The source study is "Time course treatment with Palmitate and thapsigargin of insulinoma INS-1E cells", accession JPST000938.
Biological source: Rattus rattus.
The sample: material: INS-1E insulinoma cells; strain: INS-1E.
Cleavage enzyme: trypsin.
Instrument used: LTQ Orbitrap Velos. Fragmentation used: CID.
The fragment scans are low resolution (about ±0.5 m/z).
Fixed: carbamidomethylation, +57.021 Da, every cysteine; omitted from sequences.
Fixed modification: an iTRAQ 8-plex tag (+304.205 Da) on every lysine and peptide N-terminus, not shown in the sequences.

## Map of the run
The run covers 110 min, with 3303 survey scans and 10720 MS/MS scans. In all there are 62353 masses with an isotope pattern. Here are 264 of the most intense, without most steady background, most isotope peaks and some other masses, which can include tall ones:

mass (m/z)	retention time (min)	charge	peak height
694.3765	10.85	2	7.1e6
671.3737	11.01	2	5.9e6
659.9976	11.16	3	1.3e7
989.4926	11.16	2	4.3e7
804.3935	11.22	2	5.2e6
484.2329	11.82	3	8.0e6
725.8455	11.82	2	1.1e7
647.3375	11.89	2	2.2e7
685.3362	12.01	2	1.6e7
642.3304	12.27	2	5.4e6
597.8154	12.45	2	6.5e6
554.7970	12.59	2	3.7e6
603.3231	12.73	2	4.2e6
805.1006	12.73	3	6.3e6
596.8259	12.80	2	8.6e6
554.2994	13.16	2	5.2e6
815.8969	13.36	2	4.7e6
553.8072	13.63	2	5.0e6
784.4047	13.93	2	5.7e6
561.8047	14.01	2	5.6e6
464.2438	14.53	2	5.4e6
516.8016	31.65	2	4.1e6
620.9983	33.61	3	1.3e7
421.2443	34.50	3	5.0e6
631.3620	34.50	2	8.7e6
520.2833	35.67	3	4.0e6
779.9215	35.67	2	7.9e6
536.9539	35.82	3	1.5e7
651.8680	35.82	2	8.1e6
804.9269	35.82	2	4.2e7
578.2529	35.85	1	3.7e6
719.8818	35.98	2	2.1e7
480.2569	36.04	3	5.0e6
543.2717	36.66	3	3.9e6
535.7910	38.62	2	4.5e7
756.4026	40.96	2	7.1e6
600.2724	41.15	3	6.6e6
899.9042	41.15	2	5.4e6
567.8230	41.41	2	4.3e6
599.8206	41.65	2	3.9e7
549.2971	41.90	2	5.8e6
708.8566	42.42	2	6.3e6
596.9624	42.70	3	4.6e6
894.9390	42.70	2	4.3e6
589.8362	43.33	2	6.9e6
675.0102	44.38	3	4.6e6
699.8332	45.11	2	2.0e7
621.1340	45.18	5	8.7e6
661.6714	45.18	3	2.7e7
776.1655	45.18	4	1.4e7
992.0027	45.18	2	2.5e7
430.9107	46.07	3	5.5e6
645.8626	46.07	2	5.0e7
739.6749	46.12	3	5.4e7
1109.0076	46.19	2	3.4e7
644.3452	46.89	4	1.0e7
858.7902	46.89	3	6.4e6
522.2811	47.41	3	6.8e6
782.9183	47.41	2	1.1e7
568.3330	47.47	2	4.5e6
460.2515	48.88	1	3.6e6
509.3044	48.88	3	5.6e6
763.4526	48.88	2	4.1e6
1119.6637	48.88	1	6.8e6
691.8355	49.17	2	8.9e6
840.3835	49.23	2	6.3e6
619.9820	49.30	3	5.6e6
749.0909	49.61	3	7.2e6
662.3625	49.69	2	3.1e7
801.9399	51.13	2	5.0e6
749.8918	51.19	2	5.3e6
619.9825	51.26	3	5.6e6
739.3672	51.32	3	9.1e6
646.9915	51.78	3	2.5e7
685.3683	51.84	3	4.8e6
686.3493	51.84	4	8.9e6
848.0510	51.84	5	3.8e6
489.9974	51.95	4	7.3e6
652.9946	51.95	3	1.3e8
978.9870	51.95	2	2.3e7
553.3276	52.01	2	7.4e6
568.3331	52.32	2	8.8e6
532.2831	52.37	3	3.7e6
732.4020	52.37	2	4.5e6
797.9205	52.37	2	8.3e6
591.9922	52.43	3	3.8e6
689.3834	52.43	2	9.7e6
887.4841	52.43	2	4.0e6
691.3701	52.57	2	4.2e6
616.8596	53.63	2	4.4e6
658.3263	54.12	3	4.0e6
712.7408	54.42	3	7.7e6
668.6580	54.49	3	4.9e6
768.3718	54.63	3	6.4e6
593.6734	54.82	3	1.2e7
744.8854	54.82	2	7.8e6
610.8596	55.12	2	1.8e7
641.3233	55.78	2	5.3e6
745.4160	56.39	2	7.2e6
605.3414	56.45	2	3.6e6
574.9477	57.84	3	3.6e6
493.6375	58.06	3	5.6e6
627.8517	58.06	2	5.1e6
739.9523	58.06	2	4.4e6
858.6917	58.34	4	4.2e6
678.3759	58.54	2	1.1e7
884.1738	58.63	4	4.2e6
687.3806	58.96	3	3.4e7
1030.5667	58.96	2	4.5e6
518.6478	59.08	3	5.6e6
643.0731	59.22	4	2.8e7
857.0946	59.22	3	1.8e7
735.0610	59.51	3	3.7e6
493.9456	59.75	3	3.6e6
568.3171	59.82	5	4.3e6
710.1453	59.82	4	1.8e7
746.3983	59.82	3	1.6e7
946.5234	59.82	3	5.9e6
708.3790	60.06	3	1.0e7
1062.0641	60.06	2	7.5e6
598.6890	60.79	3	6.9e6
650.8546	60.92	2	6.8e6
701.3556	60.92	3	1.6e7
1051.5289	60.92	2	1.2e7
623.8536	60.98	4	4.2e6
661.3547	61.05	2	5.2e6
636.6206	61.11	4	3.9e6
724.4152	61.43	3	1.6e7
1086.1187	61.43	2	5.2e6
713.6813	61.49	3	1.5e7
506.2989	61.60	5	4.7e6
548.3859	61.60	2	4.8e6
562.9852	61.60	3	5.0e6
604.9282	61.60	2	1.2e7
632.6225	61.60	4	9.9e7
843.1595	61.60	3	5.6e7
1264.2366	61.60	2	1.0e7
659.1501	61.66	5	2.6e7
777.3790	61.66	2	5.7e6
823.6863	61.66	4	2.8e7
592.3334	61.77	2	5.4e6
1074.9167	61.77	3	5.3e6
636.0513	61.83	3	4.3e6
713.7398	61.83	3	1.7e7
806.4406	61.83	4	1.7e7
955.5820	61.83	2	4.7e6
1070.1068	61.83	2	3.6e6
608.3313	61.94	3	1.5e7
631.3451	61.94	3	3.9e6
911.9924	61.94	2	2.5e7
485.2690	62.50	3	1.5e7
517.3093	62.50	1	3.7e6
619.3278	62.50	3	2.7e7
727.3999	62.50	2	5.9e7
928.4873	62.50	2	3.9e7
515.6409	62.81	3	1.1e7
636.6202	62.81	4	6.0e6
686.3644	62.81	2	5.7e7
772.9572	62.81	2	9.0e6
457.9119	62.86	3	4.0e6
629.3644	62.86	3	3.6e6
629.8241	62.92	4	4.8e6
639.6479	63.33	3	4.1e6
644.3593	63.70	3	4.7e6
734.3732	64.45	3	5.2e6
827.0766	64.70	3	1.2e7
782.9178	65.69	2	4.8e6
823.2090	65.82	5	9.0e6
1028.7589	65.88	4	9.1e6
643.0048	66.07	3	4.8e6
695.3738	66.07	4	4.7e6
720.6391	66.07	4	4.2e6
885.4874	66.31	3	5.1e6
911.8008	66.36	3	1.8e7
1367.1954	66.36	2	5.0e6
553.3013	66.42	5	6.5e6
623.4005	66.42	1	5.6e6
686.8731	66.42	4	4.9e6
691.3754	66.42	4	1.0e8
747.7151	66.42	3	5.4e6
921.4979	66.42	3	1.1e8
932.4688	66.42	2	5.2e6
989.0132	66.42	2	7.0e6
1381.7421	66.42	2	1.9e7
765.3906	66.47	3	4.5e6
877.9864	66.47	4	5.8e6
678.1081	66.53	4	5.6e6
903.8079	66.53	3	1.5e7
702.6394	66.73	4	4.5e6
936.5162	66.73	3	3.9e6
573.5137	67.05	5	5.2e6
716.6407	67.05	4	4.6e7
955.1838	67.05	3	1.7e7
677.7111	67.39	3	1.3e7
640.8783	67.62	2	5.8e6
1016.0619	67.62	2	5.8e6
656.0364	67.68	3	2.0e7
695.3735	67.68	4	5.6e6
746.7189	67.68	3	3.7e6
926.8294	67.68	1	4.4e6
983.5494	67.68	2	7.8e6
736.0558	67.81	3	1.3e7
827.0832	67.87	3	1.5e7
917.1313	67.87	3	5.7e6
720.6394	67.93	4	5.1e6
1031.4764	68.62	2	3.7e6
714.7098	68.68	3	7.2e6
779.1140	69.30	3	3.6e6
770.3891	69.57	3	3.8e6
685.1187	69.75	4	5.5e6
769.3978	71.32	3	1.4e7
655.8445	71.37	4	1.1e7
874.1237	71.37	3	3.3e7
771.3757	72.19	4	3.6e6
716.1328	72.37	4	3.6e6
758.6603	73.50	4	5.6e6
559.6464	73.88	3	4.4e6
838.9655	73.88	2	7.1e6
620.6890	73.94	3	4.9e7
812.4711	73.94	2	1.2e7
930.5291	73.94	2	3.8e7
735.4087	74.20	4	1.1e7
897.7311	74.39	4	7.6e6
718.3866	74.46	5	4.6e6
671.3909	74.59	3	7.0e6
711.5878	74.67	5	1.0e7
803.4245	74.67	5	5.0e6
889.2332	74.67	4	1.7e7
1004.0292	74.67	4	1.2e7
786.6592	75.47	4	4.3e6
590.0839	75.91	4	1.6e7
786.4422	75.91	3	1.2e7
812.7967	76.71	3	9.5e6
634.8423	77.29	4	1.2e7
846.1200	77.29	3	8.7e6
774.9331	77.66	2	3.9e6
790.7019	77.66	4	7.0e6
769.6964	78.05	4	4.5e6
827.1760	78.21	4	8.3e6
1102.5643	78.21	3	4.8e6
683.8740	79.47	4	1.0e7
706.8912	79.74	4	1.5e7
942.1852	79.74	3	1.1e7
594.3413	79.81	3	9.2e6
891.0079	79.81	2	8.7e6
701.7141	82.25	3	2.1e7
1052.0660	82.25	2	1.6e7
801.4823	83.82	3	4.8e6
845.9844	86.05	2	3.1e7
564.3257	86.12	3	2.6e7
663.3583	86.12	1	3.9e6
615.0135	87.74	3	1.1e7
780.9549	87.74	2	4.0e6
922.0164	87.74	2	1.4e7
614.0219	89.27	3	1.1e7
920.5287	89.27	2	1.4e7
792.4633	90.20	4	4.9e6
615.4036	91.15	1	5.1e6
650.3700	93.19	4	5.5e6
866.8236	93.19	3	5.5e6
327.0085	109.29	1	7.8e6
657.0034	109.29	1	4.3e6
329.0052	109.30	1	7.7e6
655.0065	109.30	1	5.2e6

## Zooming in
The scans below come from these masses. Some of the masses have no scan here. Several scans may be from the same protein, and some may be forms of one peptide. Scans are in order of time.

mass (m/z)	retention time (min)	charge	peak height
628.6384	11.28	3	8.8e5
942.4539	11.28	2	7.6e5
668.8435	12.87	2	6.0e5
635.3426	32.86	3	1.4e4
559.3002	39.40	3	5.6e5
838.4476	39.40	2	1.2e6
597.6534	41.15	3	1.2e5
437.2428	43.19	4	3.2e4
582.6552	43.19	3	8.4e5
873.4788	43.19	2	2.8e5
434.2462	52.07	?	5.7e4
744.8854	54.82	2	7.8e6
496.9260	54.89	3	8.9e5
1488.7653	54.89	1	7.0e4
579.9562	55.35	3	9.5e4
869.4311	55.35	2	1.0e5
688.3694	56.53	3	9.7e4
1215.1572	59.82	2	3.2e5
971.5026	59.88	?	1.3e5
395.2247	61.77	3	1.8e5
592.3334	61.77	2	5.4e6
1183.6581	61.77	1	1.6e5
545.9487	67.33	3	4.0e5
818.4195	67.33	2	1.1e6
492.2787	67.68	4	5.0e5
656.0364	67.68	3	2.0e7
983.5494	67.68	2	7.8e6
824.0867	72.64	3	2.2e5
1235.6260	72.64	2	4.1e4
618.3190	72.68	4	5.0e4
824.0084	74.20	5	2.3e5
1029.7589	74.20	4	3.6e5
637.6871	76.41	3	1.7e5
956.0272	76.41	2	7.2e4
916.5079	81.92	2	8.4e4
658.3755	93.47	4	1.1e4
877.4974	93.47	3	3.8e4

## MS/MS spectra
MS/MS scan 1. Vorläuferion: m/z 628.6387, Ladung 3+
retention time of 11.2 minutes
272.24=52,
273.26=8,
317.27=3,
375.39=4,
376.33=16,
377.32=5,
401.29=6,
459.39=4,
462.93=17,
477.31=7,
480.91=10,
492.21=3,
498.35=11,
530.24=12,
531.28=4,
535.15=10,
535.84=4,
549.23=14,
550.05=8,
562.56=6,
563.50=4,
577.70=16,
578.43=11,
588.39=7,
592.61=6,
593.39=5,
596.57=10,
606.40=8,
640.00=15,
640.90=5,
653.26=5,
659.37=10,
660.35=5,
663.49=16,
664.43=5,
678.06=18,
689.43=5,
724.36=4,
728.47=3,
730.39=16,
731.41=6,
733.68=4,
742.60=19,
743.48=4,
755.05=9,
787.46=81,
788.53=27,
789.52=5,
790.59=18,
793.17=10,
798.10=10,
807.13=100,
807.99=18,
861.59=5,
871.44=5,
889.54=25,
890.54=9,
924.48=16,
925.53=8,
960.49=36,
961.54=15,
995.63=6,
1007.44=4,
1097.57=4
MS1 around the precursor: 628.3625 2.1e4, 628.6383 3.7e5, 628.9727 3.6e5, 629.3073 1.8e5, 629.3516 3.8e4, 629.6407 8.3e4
Peaks accounted for:
* 272.24 = y2
* 376.33 = b1
* 377.32 = b1 isotope
* 401.29 = y3
* 459.39 = b2-H2O
* 462.93 = y8++
* 477.31 = b2
* 480.91 = b7++
* 498.35 = y9++
* 530.24 = y4
* 531.28 = y4 isotope
* 549.23 = b8++
* 577.70 = b9++
* 578.43 = a3
* 588.39 = b3-H2O
* 606.40 = b3
* 640.00 = y12++
* 659.37 = y5
* 660.35 = y5 isotope
* 663.49 = b4
* 664.43 = b4 isotope
* 678.06 = b11++
* 730.39 = y6
* 731.41 = y6 isotope
* 742.60 = b12++
* 755.05 = y14++
* 787.46 = y7
* 788.53 = y7 isotope
* 798.10 = b13-H2O++
* 807.13 = b13++
* 871.44 = b6-H2O
* 889.54 = b6
* 890.54 = b6 isotope
* 924.48 = y8
* 925.53 = y8 isotope
* 960.49 = b7
* 961.54 = b7 isotope
* 995.63 = y9
* 1097.57 = b8
Matches:
- ATEGPEAHGAEEEPR (confidence 0.99)
Protein: STE20-like serine/threonine-protein kinase (Slk, O08815, Rattus norvegicus)

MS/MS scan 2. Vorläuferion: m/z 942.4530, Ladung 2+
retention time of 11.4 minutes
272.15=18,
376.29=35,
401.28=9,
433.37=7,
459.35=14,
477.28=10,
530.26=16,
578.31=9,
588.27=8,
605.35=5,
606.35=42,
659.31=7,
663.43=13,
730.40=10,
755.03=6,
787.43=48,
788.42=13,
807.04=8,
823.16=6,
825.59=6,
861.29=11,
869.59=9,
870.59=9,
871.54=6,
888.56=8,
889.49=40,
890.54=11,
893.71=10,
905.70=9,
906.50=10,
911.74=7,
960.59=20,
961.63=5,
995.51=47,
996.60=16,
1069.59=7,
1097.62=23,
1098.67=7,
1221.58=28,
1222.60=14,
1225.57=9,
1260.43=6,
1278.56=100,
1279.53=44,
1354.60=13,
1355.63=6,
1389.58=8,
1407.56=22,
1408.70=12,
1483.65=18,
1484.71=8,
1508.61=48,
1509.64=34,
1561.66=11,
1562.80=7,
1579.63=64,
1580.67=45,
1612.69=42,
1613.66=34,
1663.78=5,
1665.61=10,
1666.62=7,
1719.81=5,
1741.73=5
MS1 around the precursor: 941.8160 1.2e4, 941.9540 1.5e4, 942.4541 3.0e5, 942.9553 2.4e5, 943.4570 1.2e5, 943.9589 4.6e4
The same neutral mass as scan 1, at another charge and at about the same time. Shared peaks include scan 1's y2, y3, y4, y5, y6, y7, y9 and y14++.
Peaks accounted for:
* 272.15 = y2
* 376.29 = b1
* 401.28 = y3
* 459.35 = b2-H2O
* 477.28 = b2
* 530.26 = y4
* 578.31 = a3
* 588.27 = b3-H2O
* 606.35 = b3
* 659.31 = y5
* 663.43 = b4
* 730.40 = y6
* 755.03 = y14++
* 787.43 = y7
* 788.42 = y7 isotope
* 807.04 = b13++
* 861.29 = a6
* 889.49 = b6
* 890.54 = b6 isotope
* 906.50 = y8-H2O
* 960.59 = b7
* 961.63 = b7 isotope
* 995.51 = y9
* 996.60 = y9 isotope
* 1069.59 = a8
* 1097.62 = b8
* 1098.67 = b8 isotope
* 1221.58 = y11
* 1222.60 = y11 isotope
* 1225.57 = b10
* 1260.43 = y12-H2O
* 1278.56 = y12
* 1279.53 = y12 isotope
* 1354.60 = b11
* 1355.63 = b11 isotope
* 1389.58 = y13-H2O
* 1407.56 = y13
* 1408.70 = y13 isotope
* 1483.65 = b12
* 1484.71 = b12 isotope
* 1508.61 = y14
* 1509.64 = y14 isotope
* 1612.69 = b13
* 1613.66 = b13 isotope
Matches:
- ATEGPEAHGAEEEPR (confidence 0.99)
Protein: STE20-like serine/threonine-protein kinase (Slk, O08815, Rattus norvegicus)

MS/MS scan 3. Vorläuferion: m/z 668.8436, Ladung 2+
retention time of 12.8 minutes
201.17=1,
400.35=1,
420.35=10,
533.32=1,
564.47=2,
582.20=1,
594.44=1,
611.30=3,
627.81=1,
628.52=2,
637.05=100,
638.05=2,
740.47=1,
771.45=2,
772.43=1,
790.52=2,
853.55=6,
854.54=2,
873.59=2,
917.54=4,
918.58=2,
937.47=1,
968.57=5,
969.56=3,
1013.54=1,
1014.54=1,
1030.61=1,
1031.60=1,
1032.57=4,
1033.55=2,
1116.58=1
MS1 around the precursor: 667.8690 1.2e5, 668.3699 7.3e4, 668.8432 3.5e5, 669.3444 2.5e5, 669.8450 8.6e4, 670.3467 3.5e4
Peaks accounted for:
* 400.35 = y3
* 420.35 = b1
* 790.52 = b4
* 917.54 = y7
* 918.58 = y7 isotope
Matches:
- DLEQM(+15.99)PQR (confidence 0.70)
Protein: Protein IWS1 homolog (Iws1, Q3SWT4, Rattus norvegicus), if the peptide is right

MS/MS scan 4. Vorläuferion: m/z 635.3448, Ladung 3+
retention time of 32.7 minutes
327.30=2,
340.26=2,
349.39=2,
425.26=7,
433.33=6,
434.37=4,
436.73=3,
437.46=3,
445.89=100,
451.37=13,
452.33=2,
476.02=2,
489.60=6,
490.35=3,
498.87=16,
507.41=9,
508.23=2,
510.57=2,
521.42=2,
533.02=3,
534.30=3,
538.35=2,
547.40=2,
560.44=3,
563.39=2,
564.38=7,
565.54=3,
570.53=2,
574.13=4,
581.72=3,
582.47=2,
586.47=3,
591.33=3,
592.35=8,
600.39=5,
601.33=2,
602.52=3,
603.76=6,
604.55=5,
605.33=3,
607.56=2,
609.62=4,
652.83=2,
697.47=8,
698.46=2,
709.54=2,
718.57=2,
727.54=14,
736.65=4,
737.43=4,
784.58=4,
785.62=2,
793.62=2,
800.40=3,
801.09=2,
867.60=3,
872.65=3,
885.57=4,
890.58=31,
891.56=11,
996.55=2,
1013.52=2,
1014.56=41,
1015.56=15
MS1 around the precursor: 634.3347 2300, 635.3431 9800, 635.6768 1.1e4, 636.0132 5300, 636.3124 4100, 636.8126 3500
Peaks accounted for:
* 445.89 = y5++
* 451.37 = y1
* 452.33 = y1 isotope
* 498.87 = b6-H2O++
* 534.30 = b2
* 564.38 = y2
* 565.54 = y2 isotope
* 697.47 = b3
* 698.46 = b3 isotope
* 727.54 = b10++ or y10-H2O++
* 784.58 = b4
* 785.62 = b4 isotope
* 885.57 = b5
* 890.58 = y5
* 891.56 = y5 isotope
* 996.55 = b6-H2O
* 1014.56 = b6
* 1015.56 = b6 isotope
Matches:
- QTYSTEPNN(+0.98)LK (confidence 0.70)
- QTYSTEPN(+0.98)NLK (confidence 0.30)
Too few site-determining ions to place the modification firmly.
Protein: Large ribosomal subunit protein eL28 (AABR07016623.1, D3ZEI0, Rattus norvegicus)

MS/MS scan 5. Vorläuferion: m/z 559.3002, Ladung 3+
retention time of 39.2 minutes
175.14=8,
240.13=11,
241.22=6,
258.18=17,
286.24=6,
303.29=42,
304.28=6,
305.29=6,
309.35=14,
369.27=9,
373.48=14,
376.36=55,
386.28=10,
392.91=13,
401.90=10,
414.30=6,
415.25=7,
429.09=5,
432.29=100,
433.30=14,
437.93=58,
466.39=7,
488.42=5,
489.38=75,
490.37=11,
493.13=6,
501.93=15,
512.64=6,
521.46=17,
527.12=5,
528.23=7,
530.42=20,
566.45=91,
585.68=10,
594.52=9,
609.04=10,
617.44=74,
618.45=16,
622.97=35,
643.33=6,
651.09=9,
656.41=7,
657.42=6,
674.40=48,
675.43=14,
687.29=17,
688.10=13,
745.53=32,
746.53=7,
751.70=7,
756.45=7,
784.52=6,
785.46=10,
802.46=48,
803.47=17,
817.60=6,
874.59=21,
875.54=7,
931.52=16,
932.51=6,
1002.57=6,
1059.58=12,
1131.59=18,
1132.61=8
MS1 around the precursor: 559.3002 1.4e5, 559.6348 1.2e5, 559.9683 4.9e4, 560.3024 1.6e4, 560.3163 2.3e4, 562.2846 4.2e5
Peaks accounted for:
* 175.14 = y1
* 286.24 = y2-NH3
* 303.29 = y2
* 309.35 = b3++
* 373.48 = b4++
* 376.36 = b1
* 392.91 = y6-H2O++
* 401.90 = y6++
* 414.30 = y3-H2O
* 415.25 = y3-NH3
* 432.29 = y3
* 433.30 = y3 isotope
* 437.93 = b5++
* 466.39 = y7++
* 489.38 = b2
* 490.37 = b2 isotope
* 501.93 = b6++
* 521.46 = y8-H2O++
* 530.42 = y8++
* 566.45 = b7++
* 594.52 = y9++
* 617.44 = b3
* 618.45 = b3 isotope
* 622.97 = b8++
* 651.09 = y10++
* 656.41 = y5-H2O
* 674.40 = y5
* 675.43 = y5 isotope
* 687.29 = b9++
* 745.53 = b4
* 746.53 = b4 isotope
* 751.70 = b10++
* 784.52 = y6-H2O
* 785.46 = y6-NH3
* 802.46 = y6
* 803.47 = y6 isotope
* 874.59 = b5
* 875.54 = b5 isotope
* 931.52 = y7
* 932.51 = y7 isotope
* 1002.57 = b6
* 1059.58 = y8
* 1131.59 = b7
* 1132.61 = b7 isotope
Matches:
- ALQQEQEIEQR (confidence 0.99)
Protein: GATA zinc finger domain containing 2B (Gatad2b, A0A0G2JZR6, Rattus norvegicus)

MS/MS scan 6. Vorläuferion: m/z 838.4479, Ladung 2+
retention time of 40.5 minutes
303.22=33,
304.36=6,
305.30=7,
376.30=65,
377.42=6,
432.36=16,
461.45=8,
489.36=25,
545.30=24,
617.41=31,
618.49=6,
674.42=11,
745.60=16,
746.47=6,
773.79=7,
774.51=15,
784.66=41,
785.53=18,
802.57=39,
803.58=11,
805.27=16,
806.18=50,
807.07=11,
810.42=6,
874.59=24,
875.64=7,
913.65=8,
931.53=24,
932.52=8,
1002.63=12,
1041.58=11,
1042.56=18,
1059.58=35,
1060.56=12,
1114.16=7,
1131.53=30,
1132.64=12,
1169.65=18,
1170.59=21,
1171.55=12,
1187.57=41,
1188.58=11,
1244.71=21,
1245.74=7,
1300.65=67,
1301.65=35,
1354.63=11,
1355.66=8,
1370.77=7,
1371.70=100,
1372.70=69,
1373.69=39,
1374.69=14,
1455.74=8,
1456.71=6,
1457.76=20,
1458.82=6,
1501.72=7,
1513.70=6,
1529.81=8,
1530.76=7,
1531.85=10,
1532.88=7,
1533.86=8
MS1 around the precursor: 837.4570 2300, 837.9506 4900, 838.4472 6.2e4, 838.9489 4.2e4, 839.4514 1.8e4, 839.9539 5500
Same neutral mass as scan 5, at another charge. Recurring here: that scan's b6, b7, y2, y3, y5, y6, y7 and y8.
Peaks accounted for:
* 303.22 = y2
* 376.30 = b1
* 377.42 = b1 isotope
* 432.36 = y3
* 461.45 = a2
* 489.36 = b2
* 545.30 = y4
* 617.41 = b3
* 618.49 = b3 isotope
* 674.42 = y5
* 745.60 = b4
* 746.47 = b4 isotope
* 802.57 = y6
* 803.58 = y6 isotope
* 874.59 = b5
* 875.64 = b5 isotope
* 931.53 = y7
* 932.52 = y7 isotope
* 1002.63 = b6
* 1041.58 = y8-H2O
* 1042.56 = y8-NH3
* 1059.58 = y8
* 1060.56 = y8 isotope
* 1131.53 = b7
* 1132.64 = b7 isotope
* 1169.65 = y9-H2O
* 1170.59 = y9-NH3
* 1171.55 = y9-NH3 isotope
* 1187.57 = y9
* 1188.58 = y9 isotope
* 1244.71 = b8
* 1245.74 = b8 isotope
* 1300.65 = y10
* 1301.65 = y10 isotope
* 1501.72 = b10
Matches:
- ALQQEQEIEQR (confidence 0.99)
Protein: GATA zinc finger domain containing 2B (Gatad2b, A0A0G2JZR6, Rattus norvegicus)

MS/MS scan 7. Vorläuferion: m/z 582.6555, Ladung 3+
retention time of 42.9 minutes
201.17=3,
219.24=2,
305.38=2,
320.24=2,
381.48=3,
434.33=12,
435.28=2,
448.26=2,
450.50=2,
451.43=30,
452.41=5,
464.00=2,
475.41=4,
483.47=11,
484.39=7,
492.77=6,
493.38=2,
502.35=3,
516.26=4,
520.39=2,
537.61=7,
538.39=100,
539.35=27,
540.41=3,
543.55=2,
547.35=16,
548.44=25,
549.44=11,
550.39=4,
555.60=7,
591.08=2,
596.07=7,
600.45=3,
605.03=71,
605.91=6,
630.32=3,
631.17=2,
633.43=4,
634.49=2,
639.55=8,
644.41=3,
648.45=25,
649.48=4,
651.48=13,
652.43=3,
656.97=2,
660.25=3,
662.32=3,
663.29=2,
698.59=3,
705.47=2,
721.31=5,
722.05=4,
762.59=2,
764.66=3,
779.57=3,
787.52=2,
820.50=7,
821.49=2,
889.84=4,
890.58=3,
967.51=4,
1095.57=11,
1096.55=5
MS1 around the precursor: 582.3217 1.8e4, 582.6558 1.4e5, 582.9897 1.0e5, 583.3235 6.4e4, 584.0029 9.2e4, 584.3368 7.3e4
Peaks accounted for:
* 434.33 = b1
* 435.28 = b1 isotope
* 451.43 = y1
* 452.41 = y1 isotope
* 538.39 = y2
* 539.35 = y2 isotope
* 547.35 = b2
* 548.44 = b7++
* 600.45 = y8++
* 605.03 = b8++
* 633.43 = y3-H2O
* 648.45 = b3 or b9++
* 651.48 = y3
* 652.43 = y3 isotope
* 656.97 = y9++
* 705.47 = b4
* 779.57 = y4
* 820.50 = b5
* 821.49 = b5 isotope
* 967.51 = b6
* 1095.57 = b7
* 1096.55 = b7 isotope
Matches:
- ELTGDM(+15.99)QLSK (confidence 0.99)
Protein: Activating signal cointegrator 1 complex subunit 3 (Ascc3, F1LPQ2, Rattus norvegicus)

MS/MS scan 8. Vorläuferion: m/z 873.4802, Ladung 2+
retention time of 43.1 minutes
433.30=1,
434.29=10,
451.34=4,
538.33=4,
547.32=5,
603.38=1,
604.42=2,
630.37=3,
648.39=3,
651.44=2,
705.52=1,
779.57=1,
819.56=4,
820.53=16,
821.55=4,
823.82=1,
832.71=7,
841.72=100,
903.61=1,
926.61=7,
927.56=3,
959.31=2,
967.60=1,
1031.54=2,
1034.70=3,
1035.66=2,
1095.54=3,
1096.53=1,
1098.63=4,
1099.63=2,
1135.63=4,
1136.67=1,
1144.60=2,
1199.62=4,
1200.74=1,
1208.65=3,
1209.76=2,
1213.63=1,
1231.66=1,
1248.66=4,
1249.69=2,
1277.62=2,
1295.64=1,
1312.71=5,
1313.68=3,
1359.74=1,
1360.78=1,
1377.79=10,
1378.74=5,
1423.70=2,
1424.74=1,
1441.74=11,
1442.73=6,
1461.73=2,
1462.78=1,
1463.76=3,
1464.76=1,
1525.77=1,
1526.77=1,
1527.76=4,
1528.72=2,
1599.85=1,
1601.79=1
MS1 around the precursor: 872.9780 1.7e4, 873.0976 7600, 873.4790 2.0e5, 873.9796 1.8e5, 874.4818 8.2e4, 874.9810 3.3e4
The same neutral mass as scan 7, in a different charge state and at about the same time. Shared peaks include that scan's b1, b2, b5, b7, y1, y2 and y3.
Peaks accounted for:
* 434.29 = b1
* 451.34 = y1
* 538.33 = y2
* 547.32 = b2
* 630.37 = b3-H2O
* 648.39 = b3
* 651.44 = y3
* 820.53 = b5
* 821.55 = b5 isotope
* 926.61 = y5
* 927.56 = y5 isotope
* 1095.54 = b7
* 1096.53 = b7 isotope
* 1098.63 = y7
* 1099.63 = y7 isotope
* 1199.62 = y8
* 1200.74 = y8 isotope
* 1208.65 = b8
* 1209.76 = b8 isotope
* 1312.71 = y9
* 1313.68 = y9 isotope
Matches:
- ELTGDM(+15.99)QLSK (confidence 0.99)
Protein: Activating signal cointegrator 1 complex subunit 3 (Ascc3, F1LPQ2, Rattus norvegicus)

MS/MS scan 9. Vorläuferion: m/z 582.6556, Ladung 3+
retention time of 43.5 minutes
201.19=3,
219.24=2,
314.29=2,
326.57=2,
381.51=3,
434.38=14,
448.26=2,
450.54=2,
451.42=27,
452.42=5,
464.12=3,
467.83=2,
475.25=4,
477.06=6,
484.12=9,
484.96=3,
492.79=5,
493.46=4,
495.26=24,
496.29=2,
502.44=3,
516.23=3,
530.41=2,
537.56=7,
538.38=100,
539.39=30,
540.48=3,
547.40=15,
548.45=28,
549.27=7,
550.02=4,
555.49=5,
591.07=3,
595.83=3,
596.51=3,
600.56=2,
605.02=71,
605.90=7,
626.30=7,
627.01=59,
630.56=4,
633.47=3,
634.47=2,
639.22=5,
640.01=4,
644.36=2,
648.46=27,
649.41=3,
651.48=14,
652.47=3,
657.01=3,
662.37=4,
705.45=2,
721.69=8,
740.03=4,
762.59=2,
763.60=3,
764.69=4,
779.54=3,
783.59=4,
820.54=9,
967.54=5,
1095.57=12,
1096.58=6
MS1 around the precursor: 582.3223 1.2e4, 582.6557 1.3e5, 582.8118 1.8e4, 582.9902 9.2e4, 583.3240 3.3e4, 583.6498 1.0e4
The same precursor as scan 7. Recurring here: that scan's b7++, b8++, y1, y2, y3, y4, y8++ and y9++.
Peaks accounted for:
* 434.38 = b1 or y1-NH3
* 451.42 = y1
* 452.42 = y1 isotope
* 484.12 = b6++
* 538.38 = y2
* 539.39 = y2 isotope
* 547.40 = b2
* 548.45 = b7++
* 600.56 = y8++
* 605.02 = b8++
* 633.47 = y3-H2O
* 648.46 = b3 or b9++
* 651.48 = y3
* 652.47 = y3 isotope
* 657.01 = y9++
* 705.45 = b4
* 779.54 = y4
* 820.54 = b5
* 967.54 = b6
* 1095.57 = b7
* 1096.58 = b7 isotope
Matches:
- ELTGDM(+15.99)QLSK (confidence 0.99)
Protein: Activating signal cointegrator 1 complex subunit 3 (Ascc3, F1LPQ2, Rattus norvegicus)

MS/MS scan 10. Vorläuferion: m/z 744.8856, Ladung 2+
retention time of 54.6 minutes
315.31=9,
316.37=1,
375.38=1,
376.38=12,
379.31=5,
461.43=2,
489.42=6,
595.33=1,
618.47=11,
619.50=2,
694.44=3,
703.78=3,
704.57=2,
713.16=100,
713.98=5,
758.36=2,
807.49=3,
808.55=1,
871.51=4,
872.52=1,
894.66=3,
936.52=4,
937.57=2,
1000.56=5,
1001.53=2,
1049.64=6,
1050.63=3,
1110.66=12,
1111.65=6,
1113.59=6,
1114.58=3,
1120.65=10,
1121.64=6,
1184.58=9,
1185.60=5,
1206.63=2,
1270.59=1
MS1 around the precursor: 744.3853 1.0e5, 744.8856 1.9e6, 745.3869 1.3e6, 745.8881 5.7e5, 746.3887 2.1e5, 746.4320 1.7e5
Peaks accounted for:
* 376.38 = b1
* 379.31 = y3
* 461.43 = a2
* 489.42 = b2
* 618.47 = b3
* 619.50 = b3 isotope
* 758.36 = y6
* 871.51 = y7
* 872.52 = y7 isotope
* 894.66 = b5
* 1000.56 = y8
* 1001.53 = y8 isotope
* 1110.66 = b7
* 1111.65 = b7 isotope
* 1113.59 = y9
* 1114.58 = y9 isotope
Matches:
- AIEIYTDM(+15.99)GR (confidence 0.99)
Protein: Alpha-soluble NSF attachment protein (Napa, P54921, Rattus norvegicus)

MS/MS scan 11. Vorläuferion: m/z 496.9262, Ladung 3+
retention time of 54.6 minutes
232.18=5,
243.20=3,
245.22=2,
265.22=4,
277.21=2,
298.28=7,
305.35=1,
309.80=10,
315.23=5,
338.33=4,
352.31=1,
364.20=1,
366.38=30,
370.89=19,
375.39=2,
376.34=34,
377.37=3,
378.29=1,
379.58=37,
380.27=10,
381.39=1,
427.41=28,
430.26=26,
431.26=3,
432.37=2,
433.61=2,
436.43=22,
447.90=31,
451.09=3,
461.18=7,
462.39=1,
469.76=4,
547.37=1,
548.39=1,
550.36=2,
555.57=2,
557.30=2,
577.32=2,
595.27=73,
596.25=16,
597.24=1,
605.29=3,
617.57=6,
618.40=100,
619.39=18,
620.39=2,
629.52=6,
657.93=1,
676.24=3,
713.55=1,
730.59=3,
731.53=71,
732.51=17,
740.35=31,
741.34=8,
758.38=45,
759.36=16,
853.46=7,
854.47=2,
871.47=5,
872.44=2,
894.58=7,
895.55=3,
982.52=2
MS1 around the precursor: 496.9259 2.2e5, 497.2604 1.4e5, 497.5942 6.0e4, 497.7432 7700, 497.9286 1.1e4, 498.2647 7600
The same neutral mass as scan 10, at another charge and at about the same time. Recurring here: scan 10's b1, b3, b5, y6 and y7.
Peaks accounted for:
* 232.18 = y2
* 298.28 = y5++
* 309.80 = b3++
* 366.38 = b4++
* 370.89 = y6-H2O++
* 376.34 = b1
* 377.37 = b1 isotope
* 379.58 = y6++
* 427.41 = y7-H2O++
* 436.43 = y7++
* 447.90 = b5++
* 577.32 = y5-H2O
* 595.27 = y5
* 596.25 = y5 isotope
* 618.40 = b3
* 619.39 = b3 isotope
* 629.52 = b8++
* 731.53 = b4
* 732.51 = b4 isotope
* 758.38 = y6
* 759.36 = y6 isotope
* 853.46 = y7-H2O
* 871.47 = y7
* 872.44 = y7 isotope
* 894.58 = b5
* 895.55 = b5 isotope
Matches:
- AIEIYTDM(+15.99)GR (confidence 0.99)
Protein: Alpha-soluble NSF attachment protein (Napa, P54921, Rattus norvegicus)

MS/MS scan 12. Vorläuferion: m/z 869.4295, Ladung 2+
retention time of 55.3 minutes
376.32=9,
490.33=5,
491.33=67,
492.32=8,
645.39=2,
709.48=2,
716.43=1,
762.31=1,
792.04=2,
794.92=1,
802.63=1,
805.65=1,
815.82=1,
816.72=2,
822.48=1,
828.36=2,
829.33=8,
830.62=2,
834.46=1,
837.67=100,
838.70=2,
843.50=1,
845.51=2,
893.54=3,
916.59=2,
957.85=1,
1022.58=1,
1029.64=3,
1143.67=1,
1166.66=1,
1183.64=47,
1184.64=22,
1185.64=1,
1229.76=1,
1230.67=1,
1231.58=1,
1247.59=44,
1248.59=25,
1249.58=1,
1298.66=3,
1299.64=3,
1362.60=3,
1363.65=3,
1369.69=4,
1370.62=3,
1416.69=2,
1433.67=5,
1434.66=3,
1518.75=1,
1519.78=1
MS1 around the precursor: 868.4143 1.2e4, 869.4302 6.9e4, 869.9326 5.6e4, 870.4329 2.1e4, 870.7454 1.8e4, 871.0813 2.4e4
Peaks accounted for:
* 376.32 = b1
* 491.33 = b2
* 492.32 = b2 isotope
* 709.48 = y5
* 828.36 = b5-NH3
* 893.54 = y7
* 1029.64 = b7
* 1143.67 = b8
* 1247.59 = y10
* 1248.59 = y10 isotope
* 1362.60 = y11
* 1363.65 = y11 isotope
Matches:
- ADPQEAINCLM(+15.99)R (confidence 0.99)
Protein: Alpha-soluble NSF attachment protein (Napa, P54921, Rattus norvegicus)

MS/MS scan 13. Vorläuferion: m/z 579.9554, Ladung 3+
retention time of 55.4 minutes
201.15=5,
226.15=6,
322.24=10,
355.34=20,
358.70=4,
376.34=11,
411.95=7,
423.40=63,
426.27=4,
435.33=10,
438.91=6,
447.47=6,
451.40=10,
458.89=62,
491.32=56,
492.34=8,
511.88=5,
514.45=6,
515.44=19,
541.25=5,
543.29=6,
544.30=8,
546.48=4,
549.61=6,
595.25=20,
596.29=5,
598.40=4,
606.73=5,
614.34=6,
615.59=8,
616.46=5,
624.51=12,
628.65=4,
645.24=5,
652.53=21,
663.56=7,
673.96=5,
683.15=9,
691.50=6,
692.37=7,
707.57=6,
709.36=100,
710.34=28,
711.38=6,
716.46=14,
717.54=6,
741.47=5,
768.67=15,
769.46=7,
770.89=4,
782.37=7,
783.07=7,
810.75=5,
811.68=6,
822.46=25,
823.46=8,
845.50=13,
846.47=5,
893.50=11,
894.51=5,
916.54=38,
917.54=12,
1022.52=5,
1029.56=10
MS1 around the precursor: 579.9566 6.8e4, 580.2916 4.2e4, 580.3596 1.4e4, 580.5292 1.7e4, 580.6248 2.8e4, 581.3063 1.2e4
Same neutral mass as scan 12, in a different charge state and at about the same time. Recurring here: that scan's b1, b2, b7, y5 and y7.
Peaks accounted for:
* 322.24 = y2
* 355.34 = y5++
* 376.34 = b1
* 411.95 = y6++
* 423.40 = b5++
* 435.33 = y3
* 447.47 = y7++
* 458.89 = b6++
* 491.32 = b2
* 492.34 = b2 isotope
* 511.88 = y8++
* 515.44 = b7++
* 595.25 = y4
* 596.29 = y4 isotope
* 615.59 = y10-H2O++
* 624.51 = y10++
* 652.53 = b9++
* 692.37 = y5-NH3
* 709.36 = y5
* 710.34 = y5 isotope
* 716.46 = b4
* 717.54 = b4 isotope
* 822.46 = y6
* 823.46 = y6 isotope
* 845.50 = b5
* 846.47 = b5 isotope
* 893.50 = y7
* 894.51 = y7 isotope
* 916.54 = b6
* 917.54 = b6 isotope
* 1022.52 = y8
* 1029.56 = b7
Matches:
- ADPQEAINCLM(+15.99)R (confidence 0.99)
Protein: Alpha-soluble NSF attachment protein (Napa, P54921, Rattus norvegicus)

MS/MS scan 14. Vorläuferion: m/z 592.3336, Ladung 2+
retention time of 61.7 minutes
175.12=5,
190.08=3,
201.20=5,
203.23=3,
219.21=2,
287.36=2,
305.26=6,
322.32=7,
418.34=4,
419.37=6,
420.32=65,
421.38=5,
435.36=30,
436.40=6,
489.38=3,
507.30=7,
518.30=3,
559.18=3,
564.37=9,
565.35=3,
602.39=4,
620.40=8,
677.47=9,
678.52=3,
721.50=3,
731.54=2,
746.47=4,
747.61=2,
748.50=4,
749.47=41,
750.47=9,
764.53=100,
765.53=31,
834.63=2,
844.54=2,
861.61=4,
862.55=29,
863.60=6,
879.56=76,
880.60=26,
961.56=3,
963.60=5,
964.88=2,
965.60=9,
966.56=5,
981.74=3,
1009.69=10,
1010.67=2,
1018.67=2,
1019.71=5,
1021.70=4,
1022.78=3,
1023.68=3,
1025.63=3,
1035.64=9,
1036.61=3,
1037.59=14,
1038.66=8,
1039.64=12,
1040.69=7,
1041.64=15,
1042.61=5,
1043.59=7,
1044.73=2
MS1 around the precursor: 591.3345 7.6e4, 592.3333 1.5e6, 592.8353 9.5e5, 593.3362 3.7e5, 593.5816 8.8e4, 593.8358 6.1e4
Peaks accounted for:
* 175.12 = y1
* 305.26 = y2-NH3
* 322.32 = y2
* 418.34 = y3-NH3
* 420.32 = b1
* 421.38 = b1 isotope
* 435.36 = y3
* 436.40 = y3 isotope
* 489.38 = b2-H2O
* 507.30 = b2
* 564.37 = y4
* 565.35 = y4 isotope
* 602.39 = b3-H2O
* 620.40 = b3
* 677.47 = y5
* 678.52 = y5 isotope
* 721.50 = a4
* 731.54 = b4-H2O
* 746.47 = y6-H2O
* 747.61 = y6-H2O isotope
* 749.47 = b4
* 750.47 = b4 isotope
* 764.53 = y6
* 765.53 = y6 isotope
* 844.54 = b5-H2O
* 862.55 = b5
* 863.60 = b5 isotope
* 1009.69 = b6
* 1010.67 = b6 isotope
Matches:
- DSLELFR (confidence 0.99)
Protein: 26S proteasome non-ATPase regulatory subunit 5 (Psmd5, G3V8G2, Rattus norvegicus)

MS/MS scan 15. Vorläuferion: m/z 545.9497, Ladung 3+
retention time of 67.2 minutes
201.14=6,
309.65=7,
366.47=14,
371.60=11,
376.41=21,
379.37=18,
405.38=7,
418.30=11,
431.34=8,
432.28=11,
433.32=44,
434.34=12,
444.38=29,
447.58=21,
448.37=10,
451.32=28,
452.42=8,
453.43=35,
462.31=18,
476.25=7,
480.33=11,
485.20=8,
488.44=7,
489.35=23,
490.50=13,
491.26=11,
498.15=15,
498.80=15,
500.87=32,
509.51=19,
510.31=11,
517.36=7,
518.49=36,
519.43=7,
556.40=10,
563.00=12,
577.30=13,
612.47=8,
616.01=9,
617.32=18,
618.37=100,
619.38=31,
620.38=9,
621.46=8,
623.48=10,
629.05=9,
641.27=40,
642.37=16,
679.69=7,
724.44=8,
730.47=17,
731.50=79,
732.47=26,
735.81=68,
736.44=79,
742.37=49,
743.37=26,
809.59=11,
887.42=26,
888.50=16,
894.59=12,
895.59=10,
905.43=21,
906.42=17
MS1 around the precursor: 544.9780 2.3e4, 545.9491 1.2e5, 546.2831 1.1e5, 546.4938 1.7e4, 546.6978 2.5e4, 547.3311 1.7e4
Compared with scan 11, this peptide measures about 147.07 Da heavier. Shared peaks include scan 11's b1, b3, b4 and b5. Shifted by that mass, divided by the ion's charge: that scan's y2 to 379.37 (y3 here), y5 to 742.37 (y6 here), y6 to 905.43 (y7 here), y6++ to 453.43 (y7++ here).
Peaks accounted for:
* 376.41 = b1
* 379.37 = y3
* 453.43 = y7++
* 489.35 = b2
* 618.37 = b3
* 619.38 = b3 isotope
* 641.27 = y5
* 642.37 = y5 isotope
* 724.44 = y6-H2O
* 731.50 = b4
* 732.47 = b4 isotope
* 735.81 = b10++
* 742.37 = y6
* 743.37 = y6 isotope
* 894.59 = b5
* 905.43 = y7
Matches:
- AIEIYTDM(+15.99)GRF (confidence 0.99)
Protein: Alpha-soluble NSF attachment protein (Napa, P54921, Rattus norvegicus)

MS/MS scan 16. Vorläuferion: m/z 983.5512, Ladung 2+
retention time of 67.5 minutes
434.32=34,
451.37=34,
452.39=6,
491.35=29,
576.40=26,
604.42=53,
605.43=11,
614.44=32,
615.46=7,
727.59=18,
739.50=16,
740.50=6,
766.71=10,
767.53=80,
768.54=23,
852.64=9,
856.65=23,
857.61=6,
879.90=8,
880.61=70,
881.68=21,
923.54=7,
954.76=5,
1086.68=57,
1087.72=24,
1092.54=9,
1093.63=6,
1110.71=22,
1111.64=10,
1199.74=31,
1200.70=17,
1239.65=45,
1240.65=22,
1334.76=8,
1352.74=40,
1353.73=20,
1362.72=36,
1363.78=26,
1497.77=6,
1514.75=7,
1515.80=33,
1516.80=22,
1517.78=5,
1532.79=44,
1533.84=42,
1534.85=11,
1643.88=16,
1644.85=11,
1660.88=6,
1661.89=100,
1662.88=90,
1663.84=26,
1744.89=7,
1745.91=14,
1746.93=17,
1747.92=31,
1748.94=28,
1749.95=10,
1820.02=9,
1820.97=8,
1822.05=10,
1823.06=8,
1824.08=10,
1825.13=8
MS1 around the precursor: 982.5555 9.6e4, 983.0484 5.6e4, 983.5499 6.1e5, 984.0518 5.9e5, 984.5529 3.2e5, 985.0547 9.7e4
Peaks accounted for:
* 434.32 = b1
* 451.37 = y1
* 452.39 = y1 isotope
* 491.35 = b2
* 576.40 = a3
* 604.42 = b3
* 605.43 = b3 isotope
* 614.44 = y2
* 615.46 = y2 isotope
* 727.59 = y3
* 739.50 = a4
* 767.53 = b4
* 768.54 = b4 isotope
* 856.65 = y4
* 857.61 = y4 isotope
* 880.61 = b5
* 881.68 = b5 isotope
* 1086.68 = y6
* 1087.72 = y6 isotope
* 1110.71 = b7
* 1111.64 = b7 isotope
* 1199.74 = y7
* 1200.70 = y7 isotope
* 1239.65 = b8
* 1240.65 = b8 isotope
* 1334.76 = b9-H2O
* 1352.74 = b9
* 1353.73 = b9 isotope
* 1362.72 = y8
* 1363.78 = y8 isotope
* 1497.77 = b10-H2O
* 1514.75 = y10-H2O
* 1515.80 = b10
* 1516.80 = b10 isotope
* 1532.79 = y10
* 1533.84 = y10 isotope
Matches:
- EGLYITEEIYK (confidence 0.99)
Protein: Arginase-1 (Arg1, P07824, Rattus norvegicus)

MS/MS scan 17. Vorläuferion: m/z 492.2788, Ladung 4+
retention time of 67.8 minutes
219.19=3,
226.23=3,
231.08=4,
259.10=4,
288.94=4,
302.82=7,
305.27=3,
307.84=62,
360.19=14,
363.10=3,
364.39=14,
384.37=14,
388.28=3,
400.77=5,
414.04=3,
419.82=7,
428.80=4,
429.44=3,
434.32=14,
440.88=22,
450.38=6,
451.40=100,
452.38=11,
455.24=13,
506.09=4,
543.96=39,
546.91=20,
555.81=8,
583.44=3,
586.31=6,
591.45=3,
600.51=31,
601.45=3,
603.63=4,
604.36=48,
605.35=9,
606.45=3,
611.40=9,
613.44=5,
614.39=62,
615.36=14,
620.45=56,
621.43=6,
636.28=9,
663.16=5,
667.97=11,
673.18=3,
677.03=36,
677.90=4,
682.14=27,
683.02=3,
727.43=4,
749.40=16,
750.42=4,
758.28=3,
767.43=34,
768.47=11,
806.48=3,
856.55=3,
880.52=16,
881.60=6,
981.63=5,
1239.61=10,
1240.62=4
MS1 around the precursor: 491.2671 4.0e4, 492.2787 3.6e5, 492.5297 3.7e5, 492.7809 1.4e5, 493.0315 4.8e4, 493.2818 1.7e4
Same neutral mass as scan 16, at another charge and at about the same time. Shared peaks include that scan's b3, b4, b5, b8, y1, y2, y3 and y4.
Peaks accounted for:
* 226.23 = y1++
* 307.84 = y2++
* 364.39 = y3++
* 384.37 = b4++
* 428.80 = y4++
* 434.32 = b1 or y1-NH3
* 440.88 = b5++
* 451.40 = y1
* 452.38 = y1 isotope
* 543.96 = y6++
* 546.91 = b7-H2O++
* 555.81 = b7++
* 586.31 = b3-H2O
* 600.51 = y7++
* 604.36 = b3
* 605.35 = b3 isotope
* 611.40 = b8-H2O++
* 614.39 = y2
* 615.36 = y2 isotope
* 620.45 = b8++
* 667.97 = b9-H2O++
* 677.03 = b9++
* 682.14 = y8++
* 727.43 = y3
* 749.40 = b4-H2O or b10-H2O++
* 767.43 = b4
* 768.47 = b4 isotope
* 856.55 = y4
* 880.52 = b5
* 881.60 = b5 isotope
* 981.63 = b6
* 1239.61 = b8
* 1240.62 = b8 isotope
Matches:
- EGLYITEEIYK (confidence 0.99)
Protein: Arginase-1 (Arg1, P07824, Rattus norvegicus)

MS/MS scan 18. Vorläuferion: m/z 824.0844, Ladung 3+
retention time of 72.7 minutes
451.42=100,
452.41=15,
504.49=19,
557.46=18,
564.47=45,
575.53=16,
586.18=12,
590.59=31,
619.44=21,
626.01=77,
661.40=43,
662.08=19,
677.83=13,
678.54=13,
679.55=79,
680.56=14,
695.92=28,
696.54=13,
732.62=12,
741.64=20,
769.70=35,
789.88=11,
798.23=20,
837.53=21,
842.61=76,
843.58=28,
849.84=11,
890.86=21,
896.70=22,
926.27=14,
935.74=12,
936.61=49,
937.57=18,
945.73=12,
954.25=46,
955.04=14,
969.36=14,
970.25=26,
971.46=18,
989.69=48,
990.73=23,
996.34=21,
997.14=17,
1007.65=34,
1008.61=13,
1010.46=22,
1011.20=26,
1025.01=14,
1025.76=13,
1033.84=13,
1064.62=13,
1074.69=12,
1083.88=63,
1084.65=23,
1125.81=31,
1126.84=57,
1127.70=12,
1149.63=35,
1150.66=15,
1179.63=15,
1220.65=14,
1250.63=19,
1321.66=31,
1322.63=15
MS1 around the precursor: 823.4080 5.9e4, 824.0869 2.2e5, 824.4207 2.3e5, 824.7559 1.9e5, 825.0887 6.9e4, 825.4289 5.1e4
Peaks accounted for:
* 451.42 = y1
* 452.41 = y1 isotope
* 564.47 = y2
* 575.53 = y6++
* 590.59 = b8++
* 619.44 = b3
* 626.01 = b9++
* 661.40 = b10++
* 679.55 = y3
* 680.56 = y3 isotope
* 732.62 = y10++ or b11-H2O++
* 741.64 = b11++
* 837.53 = b4
* 842.61 = y4
* 843.58 = y4 isotope
* 896.70 = b13++
* 936.61 = b5
* 937.57 = b5 isotope
* 954.25 = b14++
* 989.69 = y5
* 990.73 = y5 isotope
* 1007.65 = b6
* 1008.61 = b6 isotope
* 1064.62 = b7
* 1149.63 = y6
* 1150.66 = y6 isotope
* 1179.63 = b8
* 1220.65 = y7
* 1250.63 = b9
* 1321.66 = b10
* 1322.63 = b10 isotope
Matches:
- SNIW(+31.99)VAGDAACFYDIK (confidence 0.90)
Protein: Apoptosis-inducing factor 1, mitochondrial (Aifm1, Q9JM53, Rattus norvegicus)

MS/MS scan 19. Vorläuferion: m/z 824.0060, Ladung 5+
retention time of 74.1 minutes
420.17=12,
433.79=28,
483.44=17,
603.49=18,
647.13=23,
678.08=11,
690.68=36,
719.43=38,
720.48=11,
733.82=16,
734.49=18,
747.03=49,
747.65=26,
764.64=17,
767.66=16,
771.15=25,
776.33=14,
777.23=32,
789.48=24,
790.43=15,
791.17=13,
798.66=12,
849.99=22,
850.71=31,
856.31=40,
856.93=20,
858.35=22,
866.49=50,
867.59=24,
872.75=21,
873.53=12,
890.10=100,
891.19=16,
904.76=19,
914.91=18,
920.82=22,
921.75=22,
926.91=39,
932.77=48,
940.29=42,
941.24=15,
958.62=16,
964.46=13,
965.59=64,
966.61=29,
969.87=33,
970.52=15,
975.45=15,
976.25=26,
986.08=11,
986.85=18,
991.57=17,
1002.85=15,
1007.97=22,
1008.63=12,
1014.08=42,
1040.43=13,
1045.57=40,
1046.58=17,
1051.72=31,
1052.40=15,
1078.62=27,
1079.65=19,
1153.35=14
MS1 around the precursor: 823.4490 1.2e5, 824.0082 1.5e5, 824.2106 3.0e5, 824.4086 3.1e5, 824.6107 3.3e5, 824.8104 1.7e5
Peaks accounted for:
* 420.17 = b1
* 719.43 = b4
* 720.48 = b4 isotope
* 747.03 = y20+++
* 866.49 = b5
* 867.59 = b5 isotope
* 965.59 = b6
* 966.61 = b6 isotope
* 1002.85 = y18++
* 1078.62 = b7
* 1079.65 = b7 isotope
Matches:
- DANNFVLDEQTQQAPHLM(+15.99)PPPFLVDVDGNPHPSR (confidence 0.90)
Protein: Pleckstrin homology domain interacting protein (Phip, F1M3B3, Rattus norvegicus)

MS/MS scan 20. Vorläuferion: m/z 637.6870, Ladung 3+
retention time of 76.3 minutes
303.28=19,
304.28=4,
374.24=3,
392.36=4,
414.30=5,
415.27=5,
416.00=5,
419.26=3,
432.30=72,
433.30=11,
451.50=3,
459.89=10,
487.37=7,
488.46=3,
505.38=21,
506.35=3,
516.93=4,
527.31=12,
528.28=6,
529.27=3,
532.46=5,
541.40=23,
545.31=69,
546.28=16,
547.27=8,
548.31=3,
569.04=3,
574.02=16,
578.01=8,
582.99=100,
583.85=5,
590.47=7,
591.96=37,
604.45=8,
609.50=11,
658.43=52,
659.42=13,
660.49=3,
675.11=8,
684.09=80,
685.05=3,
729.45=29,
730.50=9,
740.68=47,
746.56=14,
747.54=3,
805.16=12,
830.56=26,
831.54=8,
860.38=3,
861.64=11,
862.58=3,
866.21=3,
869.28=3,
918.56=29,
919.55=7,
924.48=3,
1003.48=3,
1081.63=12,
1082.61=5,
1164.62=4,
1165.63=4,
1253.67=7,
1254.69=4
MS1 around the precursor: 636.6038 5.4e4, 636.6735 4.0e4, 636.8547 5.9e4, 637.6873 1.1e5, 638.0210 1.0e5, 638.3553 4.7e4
Peaks accounted for:
* 303.28 = y2
* 392.36 = b1
* 414.30 = y3-H2O
* 415.27 = y3-NH3
* 416.00 = y7++
* 432.30 = y3
* 433.30 = y3 isotope
* 459.89 = b6++
* 487.37 = b2-H2O
* 505.38 = b2
* 506.35 = b2 isotope
* 527.31 = y4-H2O
* 532.46 = b7-H2O++
* 541.40 = b7++
* 545.31 = y4
* 546.28 = y4 isotope
* 582.99 = b8-H2O++
* 590.47 = a3
* 591.96 = b8++
* 658.43 = y5
* 659.42 = y5 isotope
* 675.11 = b10-H2O++
* 684.09 = b10++
* 729.45 = y6
* 730.50 = y6 isotope
* 740.68 = b11++
* 746.56 = b4
* 747.54 = b4 isotope
* 805.16 = b12++
* 830.56 = y7
* 831.54 = y7 isotope
* 861.64 = b5
* 862.58 = b5 isotope
* 918.56 = b6
* 919.55 = b6 isotope
* 1081.63 = b7
* 1082.61 = b7 isotope
* 1164.62 = b8-H2O
* 1165.63 = y10
* 1253.67 = b9
* 1254.69 = b9 isotope
Matches:
- SLIQDGYTALLEQR (confidence 0.99)
Protein: E3 ubiquitin-protein ligase TTC3 (Ttc3, D3ZSP7, Rattus norvegicus)

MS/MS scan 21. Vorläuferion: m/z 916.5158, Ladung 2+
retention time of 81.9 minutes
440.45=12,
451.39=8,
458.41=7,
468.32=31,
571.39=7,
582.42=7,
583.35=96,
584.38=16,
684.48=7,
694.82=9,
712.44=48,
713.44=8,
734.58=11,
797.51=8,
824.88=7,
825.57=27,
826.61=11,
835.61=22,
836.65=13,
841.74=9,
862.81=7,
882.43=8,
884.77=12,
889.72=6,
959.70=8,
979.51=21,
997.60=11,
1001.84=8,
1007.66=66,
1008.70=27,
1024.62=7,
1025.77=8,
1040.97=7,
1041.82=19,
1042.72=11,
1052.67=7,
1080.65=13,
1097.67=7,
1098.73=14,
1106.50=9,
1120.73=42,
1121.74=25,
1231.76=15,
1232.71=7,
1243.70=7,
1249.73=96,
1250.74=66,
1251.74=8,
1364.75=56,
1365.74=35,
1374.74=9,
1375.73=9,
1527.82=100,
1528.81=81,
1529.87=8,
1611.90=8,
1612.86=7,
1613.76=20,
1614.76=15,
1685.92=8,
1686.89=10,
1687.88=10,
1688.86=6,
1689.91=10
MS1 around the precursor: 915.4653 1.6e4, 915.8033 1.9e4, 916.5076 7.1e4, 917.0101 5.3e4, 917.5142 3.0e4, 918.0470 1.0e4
Peaks accounted for:
* 440.45 = y4-H2O or a1
* 458.41 = y4
* 468.32 = b1
* 571.39 = y5
* 583.35 = b2
* 584.38 = b2 isotope
* 684.48 = a3
* 712.44 = b3
* 713.44 = b3 isotope
* 734.58 = y6
* 797.51 = a4
* 825.57 = b4
* 826.61 = b4 isotope
* 835.61 = y7
* 836.65 = y7 isotope
* 889.72 = y8-NH3
* 979.51 = b6-H2O
* 997.60 = b6
* 1007.66 = y9
* 1008.70 = y9 isotope
* 1080.65 = b7-H2O
* 1098.73 = b7
* 1120.73 = y10
* 1121.74 = y10 isotope
* 1231.76 = y11-H2O
* 1243.70 = b8-H2O
* 1249.73 = y11
* 1250.74 = y11 isotope
* 1364.75 = y12
* 1365.74 = y12 isotope
* 1374.74 = b9
* 1375.73 = b9 isotope
Matches:
- YDEITATYLLLGR (confidence 0.90)
Protein: MAP/microtubule affinity-regulating kinase 3 (Mark3, Q8VHF0, Rattus norvegicus)

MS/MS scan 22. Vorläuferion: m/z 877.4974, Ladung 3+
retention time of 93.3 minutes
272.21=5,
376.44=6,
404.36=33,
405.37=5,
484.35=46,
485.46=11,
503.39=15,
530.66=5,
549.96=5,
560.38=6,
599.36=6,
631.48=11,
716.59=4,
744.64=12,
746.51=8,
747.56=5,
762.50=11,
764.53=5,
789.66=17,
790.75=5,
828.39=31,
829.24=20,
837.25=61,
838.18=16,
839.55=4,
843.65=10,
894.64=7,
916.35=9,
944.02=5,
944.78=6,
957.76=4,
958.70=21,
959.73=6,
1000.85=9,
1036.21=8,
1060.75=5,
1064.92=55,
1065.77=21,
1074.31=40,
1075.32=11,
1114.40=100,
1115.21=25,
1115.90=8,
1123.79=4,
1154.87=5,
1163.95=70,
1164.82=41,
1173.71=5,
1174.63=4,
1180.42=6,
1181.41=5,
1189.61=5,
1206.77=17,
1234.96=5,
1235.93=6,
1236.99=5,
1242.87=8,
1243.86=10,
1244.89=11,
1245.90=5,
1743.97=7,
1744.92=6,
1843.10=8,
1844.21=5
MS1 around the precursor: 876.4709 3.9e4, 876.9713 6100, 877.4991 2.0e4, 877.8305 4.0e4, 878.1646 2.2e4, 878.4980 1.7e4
Peaks accounted for:
* 272.21 = y2
* 376.44 = a1
* 404.36 = b1
* 405.37 = b1 isotope
* 484.35 = y4
* 485.46 = y4 isotope
* 503.39 = b2
* 549.96 = y9++
* 560.38 = b3
* 599.36 = y5
* 631.48 = b4
* 716.59 = a5
* 744.64 = y12++ or b5
* 837.25 = y14++
* 839.55 = y7-NH3
* 843.65 = b6
* 894.64 = y15++
* 944.02 = y16++
* 958.70 = b7
* 959.73 = b7 isotope
* 1000.85 = y17++
* 1036.21 = y18++
* 1064.92 = y19++
* 1074.31 = b17++
* 1114.40 = y20++
* 1123.79 = b18++
* 1180.42 = b19++
Matches:
- VVGALVDQGIFEELTRDVLPR (confidence 0.99)
Protein: TBC1 domain family member 9B (Tbc1d9b, F1LRL4, Rattus norvegicus)

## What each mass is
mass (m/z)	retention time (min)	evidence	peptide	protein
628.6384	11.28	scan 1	ATEGPEAHGAEEEPR	Slk
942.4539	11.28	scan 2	ATEGPEAHGAEEEPR	Slk
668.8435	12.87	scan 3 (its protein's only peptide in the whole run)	DLEQM(+15.99)PQR (uncertain)	Iws1, if the peptide is right (rests on one peptide)
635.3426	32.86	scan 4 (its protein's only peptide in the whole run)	QTYSTEPNN(+0.98)LK (site uncertain)	Large ribosomal subunit protein eL28 (D3ZEI0) (rests on one peptide)
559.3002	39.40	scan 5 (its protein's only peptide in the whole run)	ALQQEQEIEQR	Gatad2b (rests on one peptide)
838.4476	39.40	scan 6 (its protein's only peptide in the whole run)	ALQQEQEIEQR	Gatad2b (rests on one peptide)
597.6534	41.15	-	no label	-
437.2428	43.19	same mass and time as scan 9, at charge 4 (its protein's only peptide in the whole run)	ELTGDM(+15.99)QLSK	Ascc3 (rests on one peptide)
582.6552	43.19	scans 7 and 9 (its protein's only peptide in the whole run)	ELTGDM(+15.99)QLSK	Ascc3 (rests on one peptide)
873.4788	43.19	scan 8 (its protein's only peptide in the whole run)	ELTGDM(+15.99)QLSK	Ascc3 (rests on one peptide)
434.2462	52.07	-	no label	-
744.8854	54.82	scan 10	AIEIYTDM(+15.99)GR	Napa
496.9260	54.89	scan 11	AIEIYTDM(+15.99)GR	Napa
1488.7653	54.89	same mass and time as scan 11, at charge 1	AIEIYTDM(+15.99)GR	Napa
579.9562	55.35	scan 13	ADPQEAINCLM(+15.99)R	Napa
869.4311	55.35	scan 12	ADPQEAINCLM(+15.99)R	Napa
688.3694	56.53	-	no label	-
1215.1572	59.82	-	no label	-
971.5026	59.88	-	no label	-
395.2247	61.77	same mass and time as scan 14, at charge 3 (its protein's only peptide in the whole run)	DSLELFR	Psmd5 (rests on one peptide)
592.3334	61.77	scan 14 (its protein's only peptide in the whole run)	DSLELFR	Psmd5 (rests on one peptide)
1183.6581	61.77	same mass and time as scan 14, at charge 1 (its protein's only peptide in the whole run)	DSLELFR	Psmd5 (rests on one peptide)
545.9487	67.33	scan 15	AIEIYTDM(+15.99)GRF	Napa
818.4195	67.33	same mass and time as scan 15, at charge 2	AIEIYTDM(+15.99)GRF	Napa
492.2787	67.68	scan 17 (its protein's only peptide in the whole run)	EGLYITEEIYK	Arg1 (rests on one peptide)
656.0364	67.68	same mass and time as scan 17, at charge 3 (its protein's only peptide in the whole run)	EGLYITEEIYK	Arg1 (rests on one peptide)
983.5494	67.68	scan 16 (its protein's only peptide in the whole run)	EGLYITEEIYK	Arg1 (rests on one peptide)
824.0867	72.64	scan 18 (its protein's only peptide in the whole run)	SNIW(+31.99)VAGDAACFYDIK	Aifm1 (rests on one peptide)
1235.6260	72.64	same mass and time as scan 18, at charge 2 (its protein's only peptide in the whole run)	SNIW(+31.99)VAGDAACFYDIK	Aifm1 (rests on one peptide)
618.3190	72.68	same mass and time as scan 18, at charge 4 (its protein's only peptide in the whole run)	SNIW(+31.99)VAGDAACFYDIK	Aifm1 (rests on one peptide)
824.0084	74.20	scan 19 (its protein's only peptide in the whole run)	DANNFVLDEQTQQAPHLM(+15.99)PPPFLVDVDGNPHPSR	Phip (rests on one peptide)
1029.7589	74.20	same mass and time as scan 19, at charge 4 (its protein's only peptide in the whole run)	DANNFVLDEQTQQAPHLM(+15.99)PPPFLVDVDGNPHPSR	Phip (rests on one peptide)
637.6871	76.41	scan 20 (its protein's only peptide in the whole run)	SLIQDGYTALLEQR	Ttc3 (rests on one peptide)
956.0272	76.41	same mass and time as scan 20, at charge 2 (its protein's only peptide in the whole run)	SLIQDGYTALLEQR	Ttc3 (rests on one peptide)
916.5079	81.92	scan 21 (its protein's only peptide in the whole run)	YDEITATYLLLGR	Mark3 (rests on one peptide)
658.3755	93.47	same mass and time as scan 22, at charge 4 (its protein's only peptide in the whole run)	VVGALVDQGIFEELTRDVLPR	Tbc1d9b (rests on one peptide)
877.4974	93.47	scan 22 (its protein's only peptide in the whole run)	VVGALVDQGIFEELTRDVLPR	Tbc1d9b (rests on one peptide)

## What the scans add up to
- Scans 10, 11, 12, 13 and 15: 3 peptides of Alpha-soluble NSF attachment protein (Napa, P54921, Rattus norvegicus). These scans cover residues 95-117 of its 295 residues.